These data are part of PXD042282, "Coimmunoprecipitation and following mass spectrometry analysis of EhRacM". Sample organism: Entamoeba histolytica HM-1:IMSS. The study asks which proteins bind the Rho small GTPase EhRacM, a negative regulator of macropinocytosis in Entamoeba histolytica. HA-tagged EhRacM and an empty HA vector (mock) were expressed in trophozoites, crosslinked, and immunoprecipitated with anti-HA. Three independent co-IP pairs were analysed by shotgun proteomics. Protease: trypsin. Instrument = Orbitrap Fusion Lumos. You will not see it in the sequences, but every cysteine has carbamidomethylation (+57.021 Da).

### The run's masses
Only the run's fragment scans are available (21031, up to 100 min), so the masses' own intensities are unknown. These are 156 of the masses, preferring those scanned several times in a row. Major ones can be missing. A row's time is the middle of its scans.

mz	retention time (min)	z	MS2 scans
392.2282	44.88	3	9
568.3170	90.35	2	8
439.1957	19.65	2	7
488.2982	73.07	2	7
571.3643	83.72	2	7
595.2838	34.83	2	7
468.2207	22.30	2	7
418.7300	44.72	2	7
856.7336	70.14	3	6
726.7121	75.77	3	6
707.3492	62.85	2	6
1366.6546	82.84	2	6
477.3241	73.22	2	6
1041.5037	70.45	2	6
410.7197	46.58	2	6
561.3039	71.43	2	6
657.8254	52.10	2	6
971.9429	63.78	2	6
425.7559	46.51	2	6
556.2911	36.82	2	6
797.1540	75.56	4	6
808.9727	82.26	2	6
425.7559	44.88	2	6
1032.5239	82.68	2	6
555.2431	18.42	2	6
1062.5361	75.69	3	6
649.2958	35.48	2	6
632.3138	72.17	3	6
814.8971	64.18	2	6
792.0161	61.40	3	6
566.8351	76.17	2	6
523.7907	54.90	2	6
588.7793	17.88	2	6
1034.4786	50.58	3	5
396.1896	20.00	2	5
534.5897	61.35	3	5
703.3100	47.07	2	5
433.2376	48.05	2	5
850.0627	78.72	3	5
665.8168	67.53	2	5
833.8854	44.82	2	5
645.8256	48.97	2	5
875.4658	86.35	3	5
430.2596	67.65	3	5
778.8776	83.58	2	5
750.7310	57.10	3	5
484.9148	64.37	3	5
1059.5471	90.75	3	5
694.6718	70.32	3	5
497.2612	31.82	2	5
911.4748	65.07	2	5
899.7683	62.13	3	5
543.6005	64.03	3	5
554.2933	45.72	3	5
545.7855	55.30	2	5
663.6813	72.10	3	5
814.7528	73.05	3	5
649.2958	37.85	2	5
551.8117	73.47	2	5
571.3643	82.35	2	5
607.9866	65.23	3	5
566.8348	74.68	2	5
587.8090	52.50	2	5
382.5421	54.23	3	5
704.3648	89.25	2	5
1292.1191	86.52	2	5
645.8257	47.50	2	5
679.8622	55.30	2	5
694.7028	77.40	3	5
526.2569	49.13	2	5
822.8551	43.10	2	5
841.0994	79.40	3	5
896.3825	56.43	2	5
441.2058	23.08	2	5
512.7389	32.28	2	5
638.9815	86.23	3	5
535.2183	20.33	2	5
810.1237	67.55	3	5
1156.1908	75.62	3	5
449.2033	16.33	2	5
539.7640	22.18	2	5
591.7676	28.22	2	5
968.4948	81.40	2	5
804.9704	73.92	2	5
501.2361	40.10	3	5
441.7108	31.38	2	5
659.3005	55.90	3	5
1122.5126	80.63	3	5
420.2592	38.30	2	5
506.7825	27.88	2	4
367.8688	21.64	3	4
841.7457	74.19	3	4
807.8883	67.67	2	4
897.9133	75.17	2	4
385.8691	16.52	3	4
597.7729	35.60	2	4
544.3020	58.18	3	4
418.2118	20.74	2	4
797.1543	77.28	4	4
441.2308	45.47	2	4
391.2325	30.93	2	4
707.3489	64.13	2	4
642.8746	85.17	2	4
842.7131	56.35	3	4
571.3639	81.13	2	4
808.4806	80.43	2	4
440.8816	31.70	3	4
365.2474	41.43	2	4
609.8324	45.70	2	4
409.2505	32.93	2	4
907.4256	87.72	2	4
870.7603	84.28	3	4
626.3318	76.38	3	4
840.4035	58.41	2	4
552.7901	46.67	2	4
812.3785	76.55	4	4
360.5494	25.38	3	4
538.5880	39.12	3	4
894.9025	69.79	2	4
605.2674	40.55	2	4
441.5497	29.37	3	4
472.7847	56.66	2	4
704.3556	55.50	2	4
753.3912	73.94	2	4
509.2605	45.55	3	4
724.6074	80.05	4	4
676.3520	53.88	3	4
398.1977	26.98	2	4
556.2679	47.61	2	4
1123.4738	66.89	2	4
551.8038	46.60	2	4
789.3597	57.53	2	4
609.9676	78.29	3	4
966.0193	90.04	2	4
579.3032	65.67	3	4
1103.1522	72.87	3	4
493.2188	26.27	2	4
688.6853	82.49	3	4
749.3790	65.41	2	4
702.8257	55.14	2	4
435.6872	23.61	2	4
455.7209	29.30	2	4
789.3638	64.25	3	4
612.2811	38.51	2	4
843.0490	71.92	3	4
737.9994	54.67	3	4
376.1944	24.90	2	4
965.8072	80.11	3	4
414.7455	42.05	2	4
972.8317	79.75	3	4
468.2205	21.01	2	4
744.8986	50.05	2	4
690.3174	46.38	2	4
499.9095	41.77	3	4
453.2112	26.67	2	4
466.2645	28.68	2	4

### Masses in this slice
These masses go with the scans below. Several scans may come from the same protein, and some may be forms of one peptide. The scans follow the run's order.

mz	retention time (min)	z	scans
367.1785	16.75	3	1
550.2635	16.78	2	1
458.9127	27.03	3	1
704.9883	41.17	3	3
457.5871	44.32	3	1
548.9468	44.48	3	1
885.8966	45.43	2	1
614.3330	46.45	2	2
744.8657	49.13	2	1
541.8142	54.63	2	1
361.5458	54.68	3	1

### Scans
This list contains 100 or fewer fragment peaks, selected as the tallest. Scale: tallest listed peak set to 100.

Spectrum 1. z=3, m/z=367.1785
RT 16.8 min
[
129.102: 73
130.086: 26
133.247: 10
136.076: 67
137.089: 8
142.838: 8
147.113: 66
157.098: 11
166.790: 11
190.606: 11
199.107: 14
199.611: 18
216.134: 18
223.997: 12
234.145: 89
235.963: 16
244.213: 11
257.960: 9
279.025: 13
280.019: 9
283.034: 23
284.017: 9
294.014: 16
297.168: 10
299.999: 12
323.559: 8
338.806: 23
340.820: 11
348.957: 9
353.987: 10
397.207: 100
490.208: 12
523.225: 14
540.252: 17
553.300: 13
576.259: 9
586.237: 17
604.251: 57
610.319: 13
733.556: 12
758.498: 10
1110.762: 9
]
Best match: M[Oxidation]RGEGGVYSK
Match confidence: 99%
Protein: Ribosomal protein S14, putative (EHI_012360, B1N2I3)
Annotation: 129.102 = y1-H2O, 130.086 = y1-NH3, 136.076 = Y immonium, 147.113 = y1, 157.098 = internal-GV, 199.107 = y3++, 216.134 = y2-H2O, 234.145 = y2, 297.168 = b3-CH4SO, 397.207 = y3, 490.208 = b4, 540.252 = b6-CH4SO, 553.300 = y5, 576.259 = a6, 586.237 = b6-H2O, 604.251 = b6, 610.319 = y6

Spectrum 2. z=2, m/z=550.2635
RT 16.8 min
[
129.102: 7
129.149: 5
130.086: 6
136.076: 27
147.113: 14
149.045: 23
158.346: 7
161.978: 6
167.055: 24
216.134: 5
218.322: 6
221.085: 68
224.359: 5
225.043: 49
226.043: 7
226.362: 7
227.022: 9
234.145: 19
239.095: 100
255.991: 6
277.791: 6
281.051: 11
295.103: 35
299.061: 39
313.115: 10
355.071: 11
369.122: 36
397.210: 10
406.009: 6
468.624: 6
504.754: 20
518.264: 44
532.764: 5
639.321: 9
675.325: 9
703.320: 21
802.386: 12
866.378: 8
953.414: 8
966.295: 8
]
Same neutral mass as scan 1, in a different charge state and at about the same time. The peaks in common include that scan's y1, y2 and y3.
Best match: M[Oxidation]RGEGGVYSK
Match confidence: 90%
Protein: Ribosomal protein S14, putative (EHI_012360, B1N2I3)
Annotation: 129.102 = y1-H2O, 130.086 = y1-NH3, 136.076 = Y immonium, 147.113 = y1, 216.134 = y2-H2O, 234.145 = y2, 397.210 = y3, 518.264 = prec-CH4SO++, 639.321 = b7-CH4SO, 675.325 = a7, 703.320 = b7, 802.386 = b8-CH4SO, 866.378 = b8, 953.414 = b9

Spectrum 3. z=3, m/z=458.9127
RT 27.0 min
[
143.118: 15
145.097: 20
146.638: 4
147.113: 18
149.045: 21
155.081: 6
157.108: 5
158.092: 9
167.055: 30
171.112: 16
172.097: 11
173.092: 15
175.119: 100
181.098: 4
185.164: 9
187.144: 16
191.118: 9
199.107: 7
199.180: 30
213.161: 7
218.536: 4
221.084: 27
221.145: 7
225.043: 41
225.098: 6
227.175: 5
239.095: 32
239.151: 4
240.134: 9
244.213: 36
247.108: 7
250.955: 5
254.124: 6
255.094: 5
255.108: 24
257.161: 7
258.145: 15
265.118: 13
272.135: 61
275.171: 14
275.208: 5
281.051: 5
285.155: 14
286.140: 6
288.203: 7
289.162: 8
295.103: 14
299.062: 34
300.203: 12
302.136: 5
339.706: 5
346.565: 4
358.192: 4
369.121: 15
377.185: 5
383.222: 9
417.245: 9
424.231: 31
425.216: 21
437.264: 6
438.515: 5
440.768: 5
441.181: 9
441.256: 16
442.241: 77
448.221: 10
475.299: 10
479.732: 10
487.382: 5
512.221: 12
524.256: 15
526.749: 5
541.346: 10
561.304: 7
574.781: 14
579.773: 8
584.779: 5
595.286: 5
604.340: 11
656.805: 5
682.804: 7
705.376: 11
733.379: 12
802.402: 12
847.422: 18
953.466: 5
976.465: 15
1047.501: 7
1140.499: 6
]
Best match: IITAENEETAKR
Match confidence: 99%
Protein: Exocyst complex component Sec8 (EHI_140290, C4M477)
Annotation: 157.108 = y1-H2O, 158.092 = y1-NH3, 175.119 = y1, 199.180 = a2, 227.175 = b2, 302.136 = internal-TAE, 358.192 = y6-H2O++, 475.299 = y4, 479.732 = y8-H2O++, 524.256 = y9++, 574.781 = y10++, 604.340 = y5, 733.379 = y6, 847.422 = y7, 976.465 = y8, 1047.501 = y9

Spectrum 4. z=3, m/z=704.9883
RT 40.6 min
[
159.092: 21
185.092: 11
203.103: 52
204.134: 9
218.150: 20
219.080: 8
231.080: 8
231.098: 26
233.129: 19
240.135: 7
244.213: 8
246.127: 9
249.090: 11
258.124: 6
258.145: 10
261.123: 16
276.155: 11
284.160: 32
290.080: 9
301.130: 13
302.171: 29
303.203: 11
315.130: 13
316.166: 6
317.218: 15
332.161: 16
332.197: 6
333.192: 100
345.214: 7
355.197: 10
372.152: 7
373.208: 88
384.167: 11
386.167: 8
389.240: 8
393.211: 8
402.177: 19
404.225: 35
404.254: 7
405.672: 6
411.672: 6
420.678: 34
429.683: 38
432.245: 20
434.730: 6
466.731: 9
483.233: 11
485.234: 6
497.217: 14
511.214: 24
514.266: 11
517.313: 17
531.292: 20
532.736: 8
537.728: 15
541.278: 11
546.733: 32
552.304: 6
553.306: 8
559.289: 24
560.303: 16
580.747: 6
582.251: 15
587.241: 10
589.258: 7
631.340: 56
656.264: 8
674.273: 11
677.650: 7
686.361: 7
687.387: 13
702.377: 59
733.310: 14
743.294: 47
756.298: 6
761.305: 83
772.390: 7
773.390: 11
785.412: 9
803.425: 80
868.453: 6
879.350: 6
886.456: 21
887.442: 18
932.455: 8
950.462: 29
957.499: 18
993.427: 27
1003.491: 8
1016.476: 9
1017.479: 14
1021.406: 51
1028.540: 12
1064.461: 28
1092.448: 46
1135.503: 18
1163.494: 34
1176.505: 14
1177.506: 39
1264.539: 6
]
Best match: ADRDESSPYAAM[Oxidation]TAAQDVAK
Match confidence: 99%
Protein: Ribosomal protein S14, putative (EHI_012360, B1N2I3)
Annotation: 185.092 = internal-SP, 218.150 = y2, 219.080 = internal-AM[Oxidation], 231.080 = internal-M[Oxidation]T-H2O, 233.129 = internal-PY-CO, 249.090 = internal-M[Oxidation]T, 261.123 = internal-PY, 315.130 = internal-AQD, 317.218 = y3, 332.161 = internal-PYA, 372.152 = b7-H2O++, 386.167 = internal-AAQD, 393.211 = y8-H2O++, 420.678 = b8-H2O++, 429.683 = b8++, 432.245 = y4, 466.731 = y9-H2O++, 511.214 = b9++, 537.728 = b10-H2O++, 546.733 = b10++, 560.303 = y5, 582.251 = b11++, 587.241 = b5, 631.340 = y6, 656.264 = b6-H2O, 674.273 = b6, 702.377 = y7, 733.310 = a7, 743.294 = b7-H2O, 761.305 = b7, 785.412 = y8-H2O, 803.425 = y8, 886.456 = y9-CH4SO, 932.455 = y9-H2O, 950.462 = y9, 957.499 = y10-CH4SO, 1003.491 = y10-H2O, 1028.540 = y11-CH4SO, 1135.503 = a11, 1163.494 = b11

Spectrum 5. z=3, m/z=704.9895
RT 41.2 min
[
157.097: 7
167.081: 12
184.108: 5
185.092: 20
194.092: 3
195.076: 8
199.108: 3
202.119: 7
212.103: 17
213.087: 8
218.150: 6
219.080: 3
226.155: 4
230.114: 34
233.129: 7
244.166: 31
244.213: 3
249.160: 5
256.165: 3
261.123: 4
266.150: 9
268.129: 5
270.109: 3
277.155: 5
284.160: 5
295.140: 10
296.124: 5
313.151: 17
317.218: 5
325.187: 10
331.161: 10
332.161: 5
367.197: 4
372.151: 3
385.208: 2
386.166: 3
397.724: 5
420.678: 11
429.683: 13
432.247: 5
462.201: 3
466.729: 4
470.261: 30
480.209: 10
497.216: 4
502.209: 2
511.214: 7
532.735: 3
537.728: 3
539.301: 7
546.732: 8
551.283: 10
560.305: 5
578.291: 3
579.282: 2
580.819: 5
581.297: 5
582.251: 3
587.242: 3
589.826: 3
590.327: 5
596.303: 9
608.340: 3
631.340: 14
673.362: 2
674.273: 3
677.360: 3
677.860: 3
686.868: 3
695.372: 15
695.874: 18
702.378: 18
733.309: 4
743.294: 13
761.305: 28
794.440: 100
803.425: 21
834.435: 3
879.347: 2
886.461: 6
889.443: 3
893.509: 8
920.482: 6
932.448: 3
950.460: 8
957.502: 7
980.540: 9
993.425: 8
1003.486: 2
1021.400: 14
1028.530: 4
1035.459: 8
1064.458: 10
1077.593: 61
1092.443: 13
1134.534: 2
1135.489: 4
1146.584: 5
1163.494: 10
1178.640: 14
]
The same precursor as scan 4. Shared peaks include scan 4's y2, y3, y4, y5, y6, y7, y8 and y9.
Best match: ADRDESSPYAAM[Oxidation]TAAQDVAK
Match confidence: 99%
Protein: Ribosomal protein S14, putative (EHI_012360, B1N2I3)
Annotation: 218.150 = y2, 317.218 = y3, 332.161 = internal-PYA, 372.151 = b7-H2O++, 386.166 = internal-AAQD, 420.678 = b8-H2O++, 429.683 = b8++, 432.247 = y4, 466.729 = y9-H2O++, 502.209 = b9-H2O++, 511.214 = b9++, 537.728 = b10-H2O++, 546.732 = b10++, 560.305 = y5, 582.251 = b11++, 587.242 = b5, 631.340 = y6, 674.273 = b6, 702.378 = y7, 733.309 = a7, 743.294 = b7-H2O, 761.305 = b7, 803.425 = y8, 886.461 = y9-CH4SO, 932.448 = y9-H2O, 950.460 = y9, 957.502 = y10-CH4SO, 1003.486 = y10-H2O, 1028.530 = y11-CH4SO, 1163.494 = b11
Apparently also in the isolation window: QTTPSVPVQPEPK [z=2] - 230.114 = b2, 244.166 = y2, 331.161 = b3, 470.261 = y4, 794.440 = y7, 893.509 = y8, 980.540 = y9, 1077.593 = y10, 1178.640 = y11

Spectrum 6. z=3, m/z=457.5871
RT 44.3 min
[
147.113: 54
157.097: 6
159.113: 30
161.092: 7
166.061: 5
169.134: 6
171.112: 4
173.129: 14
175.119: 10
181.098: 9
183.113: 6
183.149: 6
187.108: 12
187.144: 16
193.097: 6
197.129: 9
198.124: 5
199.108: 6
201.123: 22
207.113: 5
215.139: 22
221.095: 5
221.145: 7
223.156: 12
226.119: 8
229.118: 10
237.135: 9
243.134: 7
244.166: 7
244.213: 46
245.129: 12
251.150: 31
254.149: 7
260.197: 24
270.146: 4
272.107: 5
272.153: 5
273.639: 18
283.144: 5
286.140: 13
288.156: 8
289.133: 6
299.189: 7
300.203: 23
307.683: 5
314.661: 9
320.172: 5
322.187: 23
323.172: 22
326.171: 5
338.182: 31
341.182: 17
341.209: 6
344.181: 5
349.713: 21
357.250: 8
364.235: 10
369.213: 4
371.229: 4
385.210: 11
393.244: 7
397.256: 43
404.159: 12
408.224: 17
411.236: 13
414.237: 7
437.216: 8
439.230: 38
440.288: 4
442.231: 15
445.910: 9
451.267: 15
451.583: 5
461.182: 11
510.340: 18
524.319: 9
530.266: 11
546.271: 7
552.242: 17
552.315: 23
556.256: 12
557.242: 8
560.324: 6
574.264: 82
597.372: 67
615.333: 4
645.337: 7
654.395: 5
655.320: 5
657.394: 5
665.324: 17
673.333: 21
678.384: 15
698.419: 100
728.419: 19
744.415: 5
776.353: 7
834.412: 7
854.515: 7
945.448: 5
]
Best match: CKDLGVTSLHIK
Match confidence: 99%
Protein: Ribosomal protein S14, putative (EHI_012360, B1N2I3)
Annotation: 147.113 = y1, 260.197 = y2, 270.146 = internal-VTS-H2O, 272.107 = b2-NH3, 286.140 = internal-DLG, 288.156 = internal-VTS, 289.133 = b2, 299.189 = y5++, 320.172 = internal-SLH-H2O, 338.182 = internal-SLH, 349.713 = y6++, 364.235 = internal-LHI, 371.229 = internal-LGVT, 385.210 = internal-DLGV, 397.256 = y3, 404.159 = b3, 414.237 = internal-KDLG, 439.230 = internal-TSLH, 451.267 = internal-SLHI, 451.583 = prec-H2O+++, 510.340 = y4, 546.271 = a5, 556.256 = b5-H2O, 557.242 = b5-NH3, 574.264 = b5, 597.372 = y5, 645.337 = a6, 655.320 = b6-H2O, 673.333 = b6, 698.419 = y6, 854.515 = y8

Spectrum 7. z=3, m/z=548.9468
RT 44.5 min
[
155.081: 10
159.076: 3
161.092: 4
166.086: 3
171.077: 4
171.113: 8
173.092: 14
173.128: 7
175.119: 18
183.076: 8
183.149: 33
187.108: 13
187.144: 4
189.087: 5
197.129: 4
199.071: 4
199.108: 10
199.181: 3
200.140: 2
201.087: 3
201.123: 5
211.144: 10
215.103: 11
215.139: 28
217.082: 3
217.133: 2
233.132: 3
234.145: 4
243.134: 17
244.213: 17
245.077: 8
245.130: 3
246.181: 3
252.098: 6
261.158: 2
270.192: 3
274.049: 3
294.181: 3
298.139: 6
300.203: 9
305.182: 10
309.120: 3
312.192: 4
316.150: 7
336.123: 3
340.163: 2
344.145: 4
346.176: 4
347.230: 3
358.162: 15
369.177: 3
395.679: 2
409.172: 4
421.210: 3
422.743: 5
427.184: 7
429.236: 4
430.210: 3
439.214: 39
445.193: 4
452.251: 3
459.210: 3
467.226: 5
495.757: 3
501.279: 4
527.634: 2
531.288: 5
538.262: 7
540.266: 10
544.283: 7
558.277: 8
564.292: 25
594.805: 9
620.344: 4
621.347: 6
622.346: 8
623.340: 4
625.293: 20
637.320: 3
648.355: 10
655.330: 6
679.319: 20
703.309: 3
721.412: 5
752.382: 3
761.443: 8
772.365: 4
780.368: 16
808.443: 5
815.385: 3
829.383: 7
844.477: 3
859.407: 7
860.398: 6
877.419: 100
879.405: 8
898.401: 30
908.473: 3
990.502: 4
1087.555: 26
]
Best match: IEDVTPIPTDCTKR
Match confidence: 99%
Protein: Ribosomal protein S14, putative (EHI_012360, B1N2I3)
Annotation: 171.113 = internal-TP-CO, 173.128 = internal-VT-CO, 175.119 = y1, 183.149 = internal-PI-CO, 187.108 = internal-DV-CO, 189.087 = internal-TD-CO, 199.071 = internal-TD-H2O, 199.108 = internal-TP, 201.123 = internal-VT, 211.144 = internal-PI, 215.103 = internal-DV, 215.139 = a2, 217.082 = internal-TD, 243.134 = b2, 245.077 = internal-ED, 294.181 = internal-TPI-H2O, 298.139 = internal-DVT-H2O, 312.192 = internal-TPI, 316.150 = internal-DVT, 340.163 = y5++, 344.145 = internal-EDV, 358.162 = b3, 430.210 = y7-H2O++, 439.214 = y7++, 445.193 = internal-EDVT, 495.757 = y8++, 540.266 = b5-H2O, 544.283 = y9++, 558.277 = b5, 564.292 = y4, 594.805 = y10++, 637.320 = b6-H2O, 655.330 = b6, 679.319 = y5, 703.309 = internal-PTDCTK, 780.368 = y6, 859.407 = y7-H2O, 860.398 = y7-NH3, 877.419 = y7, 990.502 = y8, 1087.555 = y9

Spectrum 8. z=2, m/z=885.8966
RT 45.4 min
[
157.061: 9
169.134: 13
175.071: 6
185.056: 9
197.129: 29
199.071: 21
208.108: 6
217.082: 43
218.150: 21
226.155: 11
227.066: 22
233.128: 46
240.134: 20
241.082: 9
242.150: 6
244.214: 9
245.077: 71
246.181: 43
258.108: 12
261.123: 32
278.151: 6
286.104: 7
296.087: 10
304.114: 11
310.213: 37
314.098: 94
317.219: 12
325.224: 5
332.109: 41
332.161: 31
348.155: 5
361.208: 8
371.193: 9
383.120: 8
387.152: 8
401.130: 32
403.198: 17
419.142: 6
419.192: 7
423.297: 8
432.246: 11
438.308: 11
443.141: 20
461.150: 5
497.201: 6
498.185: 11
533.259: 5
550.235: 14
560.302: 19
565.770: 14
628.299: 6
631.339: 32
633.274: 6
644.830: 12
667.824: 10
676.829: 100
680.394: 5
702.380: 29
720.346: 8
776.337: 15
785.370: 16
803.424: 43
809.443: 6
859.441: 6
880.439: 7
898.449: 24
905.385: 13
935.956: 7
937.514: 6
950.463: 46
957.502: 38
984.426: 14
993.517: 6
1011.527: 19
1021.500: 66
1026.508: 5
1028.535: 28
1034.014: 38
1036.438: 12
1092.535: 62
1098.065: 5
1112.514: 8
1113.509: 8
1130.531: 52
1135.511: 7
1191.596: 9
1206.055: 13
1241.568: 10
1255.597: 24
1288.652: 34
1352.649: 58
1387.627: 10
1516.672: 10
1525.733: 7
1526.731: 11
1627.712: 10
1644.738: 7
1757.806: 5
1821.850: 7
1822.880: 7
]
Relative to scan 4, the neutral mass is about 342.16 Da lighter. Recurring here: that scan's y2, y3, y4, y5, y6, y7, y8 and y9. Shifted by that mass: that scan's b5 to 245.077 (b2 here), b6 to 332.109 (b3 here), b7 to 419.142 (b4 here).
Best match: DESSPYAAM[Oxidation]TAAQDVAK
Match confidence: 99%
Protein: Ribosomal protein S14, putative (EHI_012360, B1N2I3)
Annotation: 157.061 = internal-SS-H2O, 175.071 = internal-SS, 217.082 = a2, 218.150 = y2, 227.066 = b2-H2O, 233.128 = internal-PY-CO, 245.077 = b2, 261.123 = internal-PY, 304.114 = a3, 314.098 = b3-H2O, 317.219 = y3, 332.109 = b3, 332.161 = internal-PYA, 348.155 = internal-SPY, 401.130 = b4-H2O, 403.198 = internal-PYAA, 419.142 = b4, 419.192 = internal-SPYA, 432.246 = y4, 498.185 = b5-H2O, 550.235 = internal-PYAAM[Oxidation], 560.302 = y5, 628.299 = y12++, 631.339 = y6, 644.830 = y13-CH4SO++, 667.824 = y13-H2O++, 676.829 = y13++, 702.380 = y7, 720.346 = y14++, 803.424 = y8, 950.463 = y9, 957.502 = y10-CH4SO, 1021.500 = y10, 1028.535 = y11-CH4SO, 1092.535 = y11, 1191.596 = y12-CH4SO, 1255.597 = y12, 1288.652 = y13-CH4SO, 1352.649 = y13

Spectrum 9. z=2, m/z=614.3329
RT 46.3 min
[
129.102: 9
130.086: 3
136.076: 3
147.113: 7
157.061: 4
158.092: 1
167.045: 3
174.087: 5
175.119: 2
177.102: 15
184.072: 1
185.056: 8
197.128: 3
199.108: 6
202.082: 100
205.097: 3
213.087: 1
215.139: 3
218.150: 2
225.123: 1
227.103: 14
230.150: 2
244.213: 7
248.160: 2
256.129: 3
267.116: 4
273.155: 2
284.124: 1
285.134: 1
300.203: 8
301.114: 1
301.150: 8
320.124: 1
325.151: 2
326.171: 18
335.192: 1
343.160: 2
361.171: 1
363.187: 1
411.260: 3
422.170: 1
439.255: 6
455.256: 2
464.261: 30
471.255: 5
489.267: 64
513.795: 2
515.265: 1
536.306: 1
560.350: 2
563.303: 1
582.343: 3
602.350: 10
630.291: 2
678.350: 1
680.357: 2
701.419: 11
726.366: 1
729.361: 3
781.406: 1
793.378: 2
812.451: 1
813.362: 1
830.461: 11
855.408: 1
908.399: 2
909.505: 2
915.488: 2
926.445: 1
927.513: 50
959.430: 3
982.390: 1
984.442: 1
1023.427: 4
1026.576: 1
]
Best match: SNVPEVIPGSTK
Match confidence: 99%
Protein: Ribosomal protein S14, putative (EHI_012360, B1N2I3)
Annotation: 129.102 = y1-H2O, 130.086 = y1-NH3, 147.113 = y1, 174.087 = a2, 184.072 = b2-H2O, 185.056 = b2-NH3, 197.128 = internal-VP, 199.108 = internal-PE-CO, 202.082 = b2, 227.103 = internal-PE, 230.150 = y2-H2O, 248.160 = y2, 273.155 = a3, 284.124 = b3-NH3, 301.150 = b3, 326.171 = internal-VPE, 335.192 = y3, 343.160 = internal-PGST, 439.255 = internal-PEVI, 455.256 = y9-H2O++, 464.261 = y9++, 471.255 = y5-H2O, 489.267 = y5, 513.795 = y10++, 536.306 = internal-PEVIP, 602.350 = y6, 701.419 = y7, 812.451 = y8-H2O, 830.461 = y8, 909.505 = y9-H2O, 927.513 = y9, 1026.576 = y10

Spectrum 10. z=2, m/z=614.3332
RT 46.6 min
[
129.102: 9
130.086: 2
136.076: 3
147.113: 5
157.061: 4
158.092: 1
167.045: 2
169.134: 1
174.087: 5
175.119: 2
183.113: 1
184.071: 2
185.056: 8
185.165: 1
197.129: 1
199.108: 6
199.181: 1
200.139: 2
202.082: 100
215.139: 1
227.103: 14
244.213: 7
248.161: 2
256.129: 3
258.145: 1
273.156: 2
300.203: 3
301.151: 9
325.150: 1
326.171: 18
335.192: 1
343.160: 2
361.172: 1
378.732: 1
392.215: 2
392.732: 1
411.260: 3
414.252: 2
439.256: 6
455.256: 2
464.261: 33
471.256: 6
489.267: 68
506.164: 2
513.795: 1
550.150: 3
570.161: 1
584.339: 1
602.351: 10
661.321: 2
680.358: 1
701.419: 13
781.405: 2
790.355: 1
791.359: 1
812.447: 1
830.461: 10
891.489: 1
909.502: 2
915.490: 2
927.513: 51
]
The same precursor as scan 9 and at about the same time. The peaks in common include scan 9's y3, y5, y6, y7, y8, y9, y9++ and y10++.
Best match: SNVPEVIPGSTK
Match confidence: 99%
Protein: Ribosomal protein S14, putative (EHI_012360, B1N2I3)
Annotation: 129.102 = y1-H2O, 130.086 = y1-NH3, 147.113 = y1, 169.134 = internal-VP-CO, 174.087 = a2, 184.071 = b2-H2O, 185.056 = b2-NH3, 197.129 = internal-VP, 199.108 = internal-PE-CO, 202.082 = b2, 227.103 = internal-PE, 248.161 = y2, 273.156 = a3, 301.151 = b3, 326.171 = internal-VPE, 335.192 = y3, 343.160 = internal-PGST, 392.215 = y4, 439.256 = internal-PEVI, 455.256 = y9-H2O++, 464.261 = y9++, 471.256 = y5-H2O, 489.267 = y5, 513.795 = y10++, 584.339 = y6-H2O, 602.351 = y6, 701.419 = y7, 812.447 = y8-H2O, 830.461 = y8, 909.502 = y9-H2O, 927.513 = y9

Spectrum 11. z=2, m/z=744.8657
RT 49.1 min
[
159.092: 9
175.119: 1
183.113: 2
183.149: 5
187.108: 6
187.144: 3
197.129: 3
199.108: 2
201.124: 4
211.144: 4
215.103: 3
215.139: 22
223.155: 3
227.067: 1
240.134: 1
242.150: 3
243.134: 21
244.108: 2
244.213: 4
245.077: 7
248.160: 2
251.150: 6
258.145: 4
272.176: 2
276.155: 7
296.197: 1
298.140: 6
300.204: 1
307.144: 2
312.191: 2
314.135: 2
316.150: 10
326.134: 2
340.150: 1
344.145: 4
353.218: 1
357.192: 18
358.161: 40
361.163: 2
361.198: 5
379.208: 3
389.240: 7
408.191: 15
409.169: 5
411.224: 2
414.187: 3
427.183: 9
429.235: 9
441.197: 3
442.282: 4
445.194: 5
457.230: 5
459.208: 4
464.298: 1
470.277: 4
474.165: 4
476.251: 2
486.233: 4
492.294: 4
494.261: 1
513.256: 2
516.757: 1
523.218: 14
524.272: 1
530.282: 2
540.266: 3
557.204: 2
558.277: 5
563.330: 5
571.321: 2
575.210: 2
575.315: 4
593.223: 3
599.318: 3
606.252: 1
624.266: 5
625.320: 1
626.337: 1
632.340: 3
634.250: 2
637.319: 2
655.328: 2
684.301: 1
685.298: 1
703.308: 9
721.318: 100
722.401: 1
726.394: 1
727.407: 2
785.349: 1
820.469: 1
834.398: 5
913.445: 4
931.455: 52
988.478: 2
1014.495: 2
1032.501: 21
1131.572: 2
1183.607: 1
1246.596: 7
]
Relative to scan 7, this peptide measures about 156.10 Da lighter. The peaks in common include scan 7's b2, b3, b5 and b6. Moved by the same mass, divided by the ion's charge: scan 7's y4 to 408.191 (y3 here), y5 to 523.218 (y4 here), y6 to 624.266 (y5 here), y7 to 721.318 (y6 here), y7++ to 361.163 (y6++ here).
Best match: IEDVTPIPTDCTK
Match confidence: 99%
Protein: Ribosomal protein S14, putative (EHI_012360, B1N2I3)
Annotation: 183.113 = internal-VT-H2O, 183.149 = internal-PI-CO, 187.108 = internal-DV-CO, 199.108 = internal-TP, 201.124 = internal-VT, 211.144 = internal-PI, 215.103 = internal-DV, 215.139 = a2, 227.067 = internal-ED-H2O, 243.134 = b2, 245.077 = internal-ED, 248.160 = y2, 298.140 = internal-DVT-H2O, 312.191 = internal-TPI, 314.135 = internal-PTD, 316.150 = internal-DVT, 326.134 = internal-EDV-H2O, 340.150 = b3-H2O, 344.145 = internal-EDV, 358.161 = b3, 361.163 = y6++, 408.191 = y3, 429.235 = a4, 445.194 = internal-EDVT, 457.230 = b4, 474.165 = internal-PTDC, 516.757 = y9++, 523.218 = y4, 524.272 = internal-PIPTD, 530.282 = a5, 540.266 = b5-H2O, 558.277 = b5, 575.210 = internal-PTDCT, 606.252 = y5-H2O, 624.266 = y5, 637.319 = b6-H2O, 655.328 = b6, 684.301 = internal-PIPTDC, 703.308 = y6-H2O, 721.318 = y6, 834.398 = y7, 913.445 = y8-H2O, 931.455 = y8, 1014.495 = y9-H2O, 1032.501 = y9, 1131.572 = y10, 1246.596 = y11

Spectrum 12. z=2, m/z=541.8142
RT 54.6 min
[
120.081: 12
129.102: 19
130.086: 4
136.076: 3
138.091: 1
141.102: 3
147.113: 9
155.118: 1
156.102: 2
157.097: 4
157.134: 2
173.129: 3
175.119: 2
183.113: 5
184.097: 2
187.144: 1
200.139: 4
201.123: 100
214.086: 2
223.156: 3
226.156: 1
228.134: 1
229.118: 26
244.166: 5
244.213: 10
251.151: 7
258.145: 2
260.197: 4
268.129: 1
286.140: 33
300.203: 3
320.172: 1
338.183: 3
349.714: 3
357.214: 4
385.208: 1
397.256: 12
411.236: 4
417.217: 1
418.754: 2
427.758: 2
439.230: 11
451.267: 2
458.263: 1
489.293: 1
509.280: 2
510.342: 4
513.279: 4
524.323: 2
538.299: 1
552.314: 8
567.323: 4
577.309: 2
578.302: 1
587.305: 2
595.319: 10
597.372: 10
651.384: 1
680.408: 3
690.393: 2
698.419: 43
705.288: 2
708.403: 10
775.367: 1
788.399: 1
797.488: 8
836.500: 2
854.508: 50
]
Compared with scan 6, the neutral mass is about 288.13 Da lighter. The peaks in common include scan 6's y1, y2, y3, y4, y5, y6, y6++ and y8. Shifted by that mass: that scan's b5 to 286.140 (b3 here), b6 to 385.208 (b4 here).
Best match: DLGVTSLHIK
Match confidence: 99%
Protein: Ribosomal protein S14, putative (EHI_012360, B1N2I3)
Annotation: 129.102 = y1-H2O, 130.086 = y1-NH3, 147.113 = y1, 157.097 = internal-GV, 201.123 = a2, 223.156 = internal-LH-CO, 229.118 = b2, 251.151 = internal-LH, 258.145 = a3, 260.197 = y2, 268.129 = b3-H2O, 286.140 = b3, 320.172 = internal-SLH-H2O, 338.183 = internal-SLH, 349.714 = y6++, 357.214 = a4, 385.208 = b4, 397.256 = y3, 418.754 = y8-H2O++, 427.758 = y8++, 439.230 = internal-TSLH, 451.267 = internal-SLHI, 510.342 = y4, 597.372 = y5, 680.408 = y6-H2O, 698.419 = y6, 797.488 = y7, 836.500 = y8-H2O, 854.508 = y8

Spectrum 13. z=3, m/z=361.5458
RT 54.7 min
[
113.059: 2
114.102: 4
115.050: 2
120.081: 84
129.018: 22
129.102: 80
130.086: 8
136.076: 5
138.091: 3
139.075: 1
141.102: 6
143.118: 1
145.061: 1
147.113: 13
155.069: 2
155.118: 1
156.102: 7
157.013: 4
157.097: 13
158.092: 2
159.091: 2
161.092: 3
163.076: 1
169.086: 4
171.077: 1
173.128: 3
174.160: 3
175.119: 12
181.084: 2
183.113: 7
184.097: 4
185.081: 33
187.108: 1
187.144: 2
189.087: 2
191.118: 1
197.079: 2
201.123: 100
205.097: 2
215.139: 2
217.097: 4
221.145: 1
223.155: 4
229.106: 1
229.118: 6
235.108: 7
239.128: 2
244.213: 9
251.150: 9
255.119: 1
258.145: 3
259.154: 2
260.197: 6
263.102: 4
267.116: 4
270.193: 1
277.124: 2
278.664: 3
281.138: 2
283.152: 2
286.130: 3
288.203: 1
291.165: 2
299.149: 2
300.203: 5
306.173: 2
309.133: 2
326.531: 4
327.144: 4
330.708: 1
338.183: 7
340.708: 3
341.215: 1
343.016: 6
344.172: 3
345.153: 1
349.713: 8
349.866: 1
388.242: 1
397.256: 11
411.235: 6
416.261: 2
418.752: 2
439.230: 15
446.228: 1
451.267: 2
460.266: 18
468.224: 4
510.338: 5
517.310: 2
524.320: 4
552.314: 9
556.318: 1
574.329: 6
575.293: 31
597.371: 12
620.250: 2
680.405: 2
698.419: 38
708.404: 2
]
Same neutral mass as scan 12, in a different charge state and at about the same time. The peaks in common include that scan's b2, y1, y2, y3, y4, y5, y6 and y6++.
Best match: DLGVTSLHIK
Match confidence: 99%
Protein: Ribosomal protein S14, putative (EHI_012360, B1N2I3)
Annotation: 129.102 = y1-H2O, 130.086 = y1-NH3, 147.113 = y1, 201.123 = a2, 229.118 = b2, 258.145 = a3, 260.197 = y2, 338.183 = internal-SLH, 340.708 = y6-H2O++, 349.713 = y6++, 397.256 = y3, 418.752 = y8-H2O++, 439.230 = internal-TSLH, 451.267 = internal-SLHI, 510.338 = y4, 597.371 = y5, 680.405 = y6-H2O, 698.419 = y6

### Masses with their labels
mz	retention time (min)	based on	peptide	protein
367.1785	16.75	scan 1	M[Oxidation]RGEGGVYSK	Ribosomal protein S14, putative (B1N2I3)
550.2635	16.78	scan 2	M[Oxidation]RGEGGVYSK	Ribosomal protein S14, putative (B1N2I3)
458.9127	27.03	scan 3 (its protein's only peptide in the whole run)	IITAENEETAKR	Exocyst complex component Sec8 (C4M477) (rests on one peptide)
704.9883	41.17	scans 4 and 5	ADRDESSPYAAM[Oxidation]TAAQDVAK	Ribosomal protein S14, putative (B1N2I3)
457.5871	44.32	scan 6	CKDLGVTSLHIK	Ribosomal protein S14, putative (B1N2I3)
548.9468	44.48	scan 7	IEDVTPIPTDCTKR	Ribosomal protein S14, putative (B1N2I3)
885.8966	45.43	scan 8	DESSPYAAM[Oxidation]TAAQDVAK	Ribosomal protein S14, putative (B1N2I3)
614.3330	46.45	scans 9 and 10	SNVPEVIPGSTK	Ribosomal protein S14, putative (B1N2I3)
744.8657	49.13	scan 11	IEDVTPIPTDCTK	Ribosomal protein S14, putative (B1N2I3)
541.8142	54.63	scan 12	DLGVTSLHIK	Ribosomal protein S14, putative (B1N2I3)
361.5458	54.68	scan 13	DLGVTSLHIK	Ribosomal protein S14, putative (B1N2I3)

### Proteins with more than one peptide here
- Scans 1, 2, 4, 5, 6, 7, 8, 9, 10, 11, 12 and 13: 8 peptides of Ribosomal protein S14, putative (EHI_012360, B1N2I3). These scans cover residues 9-20, 59-78, 80-101 and 124-137 of its 146 residues.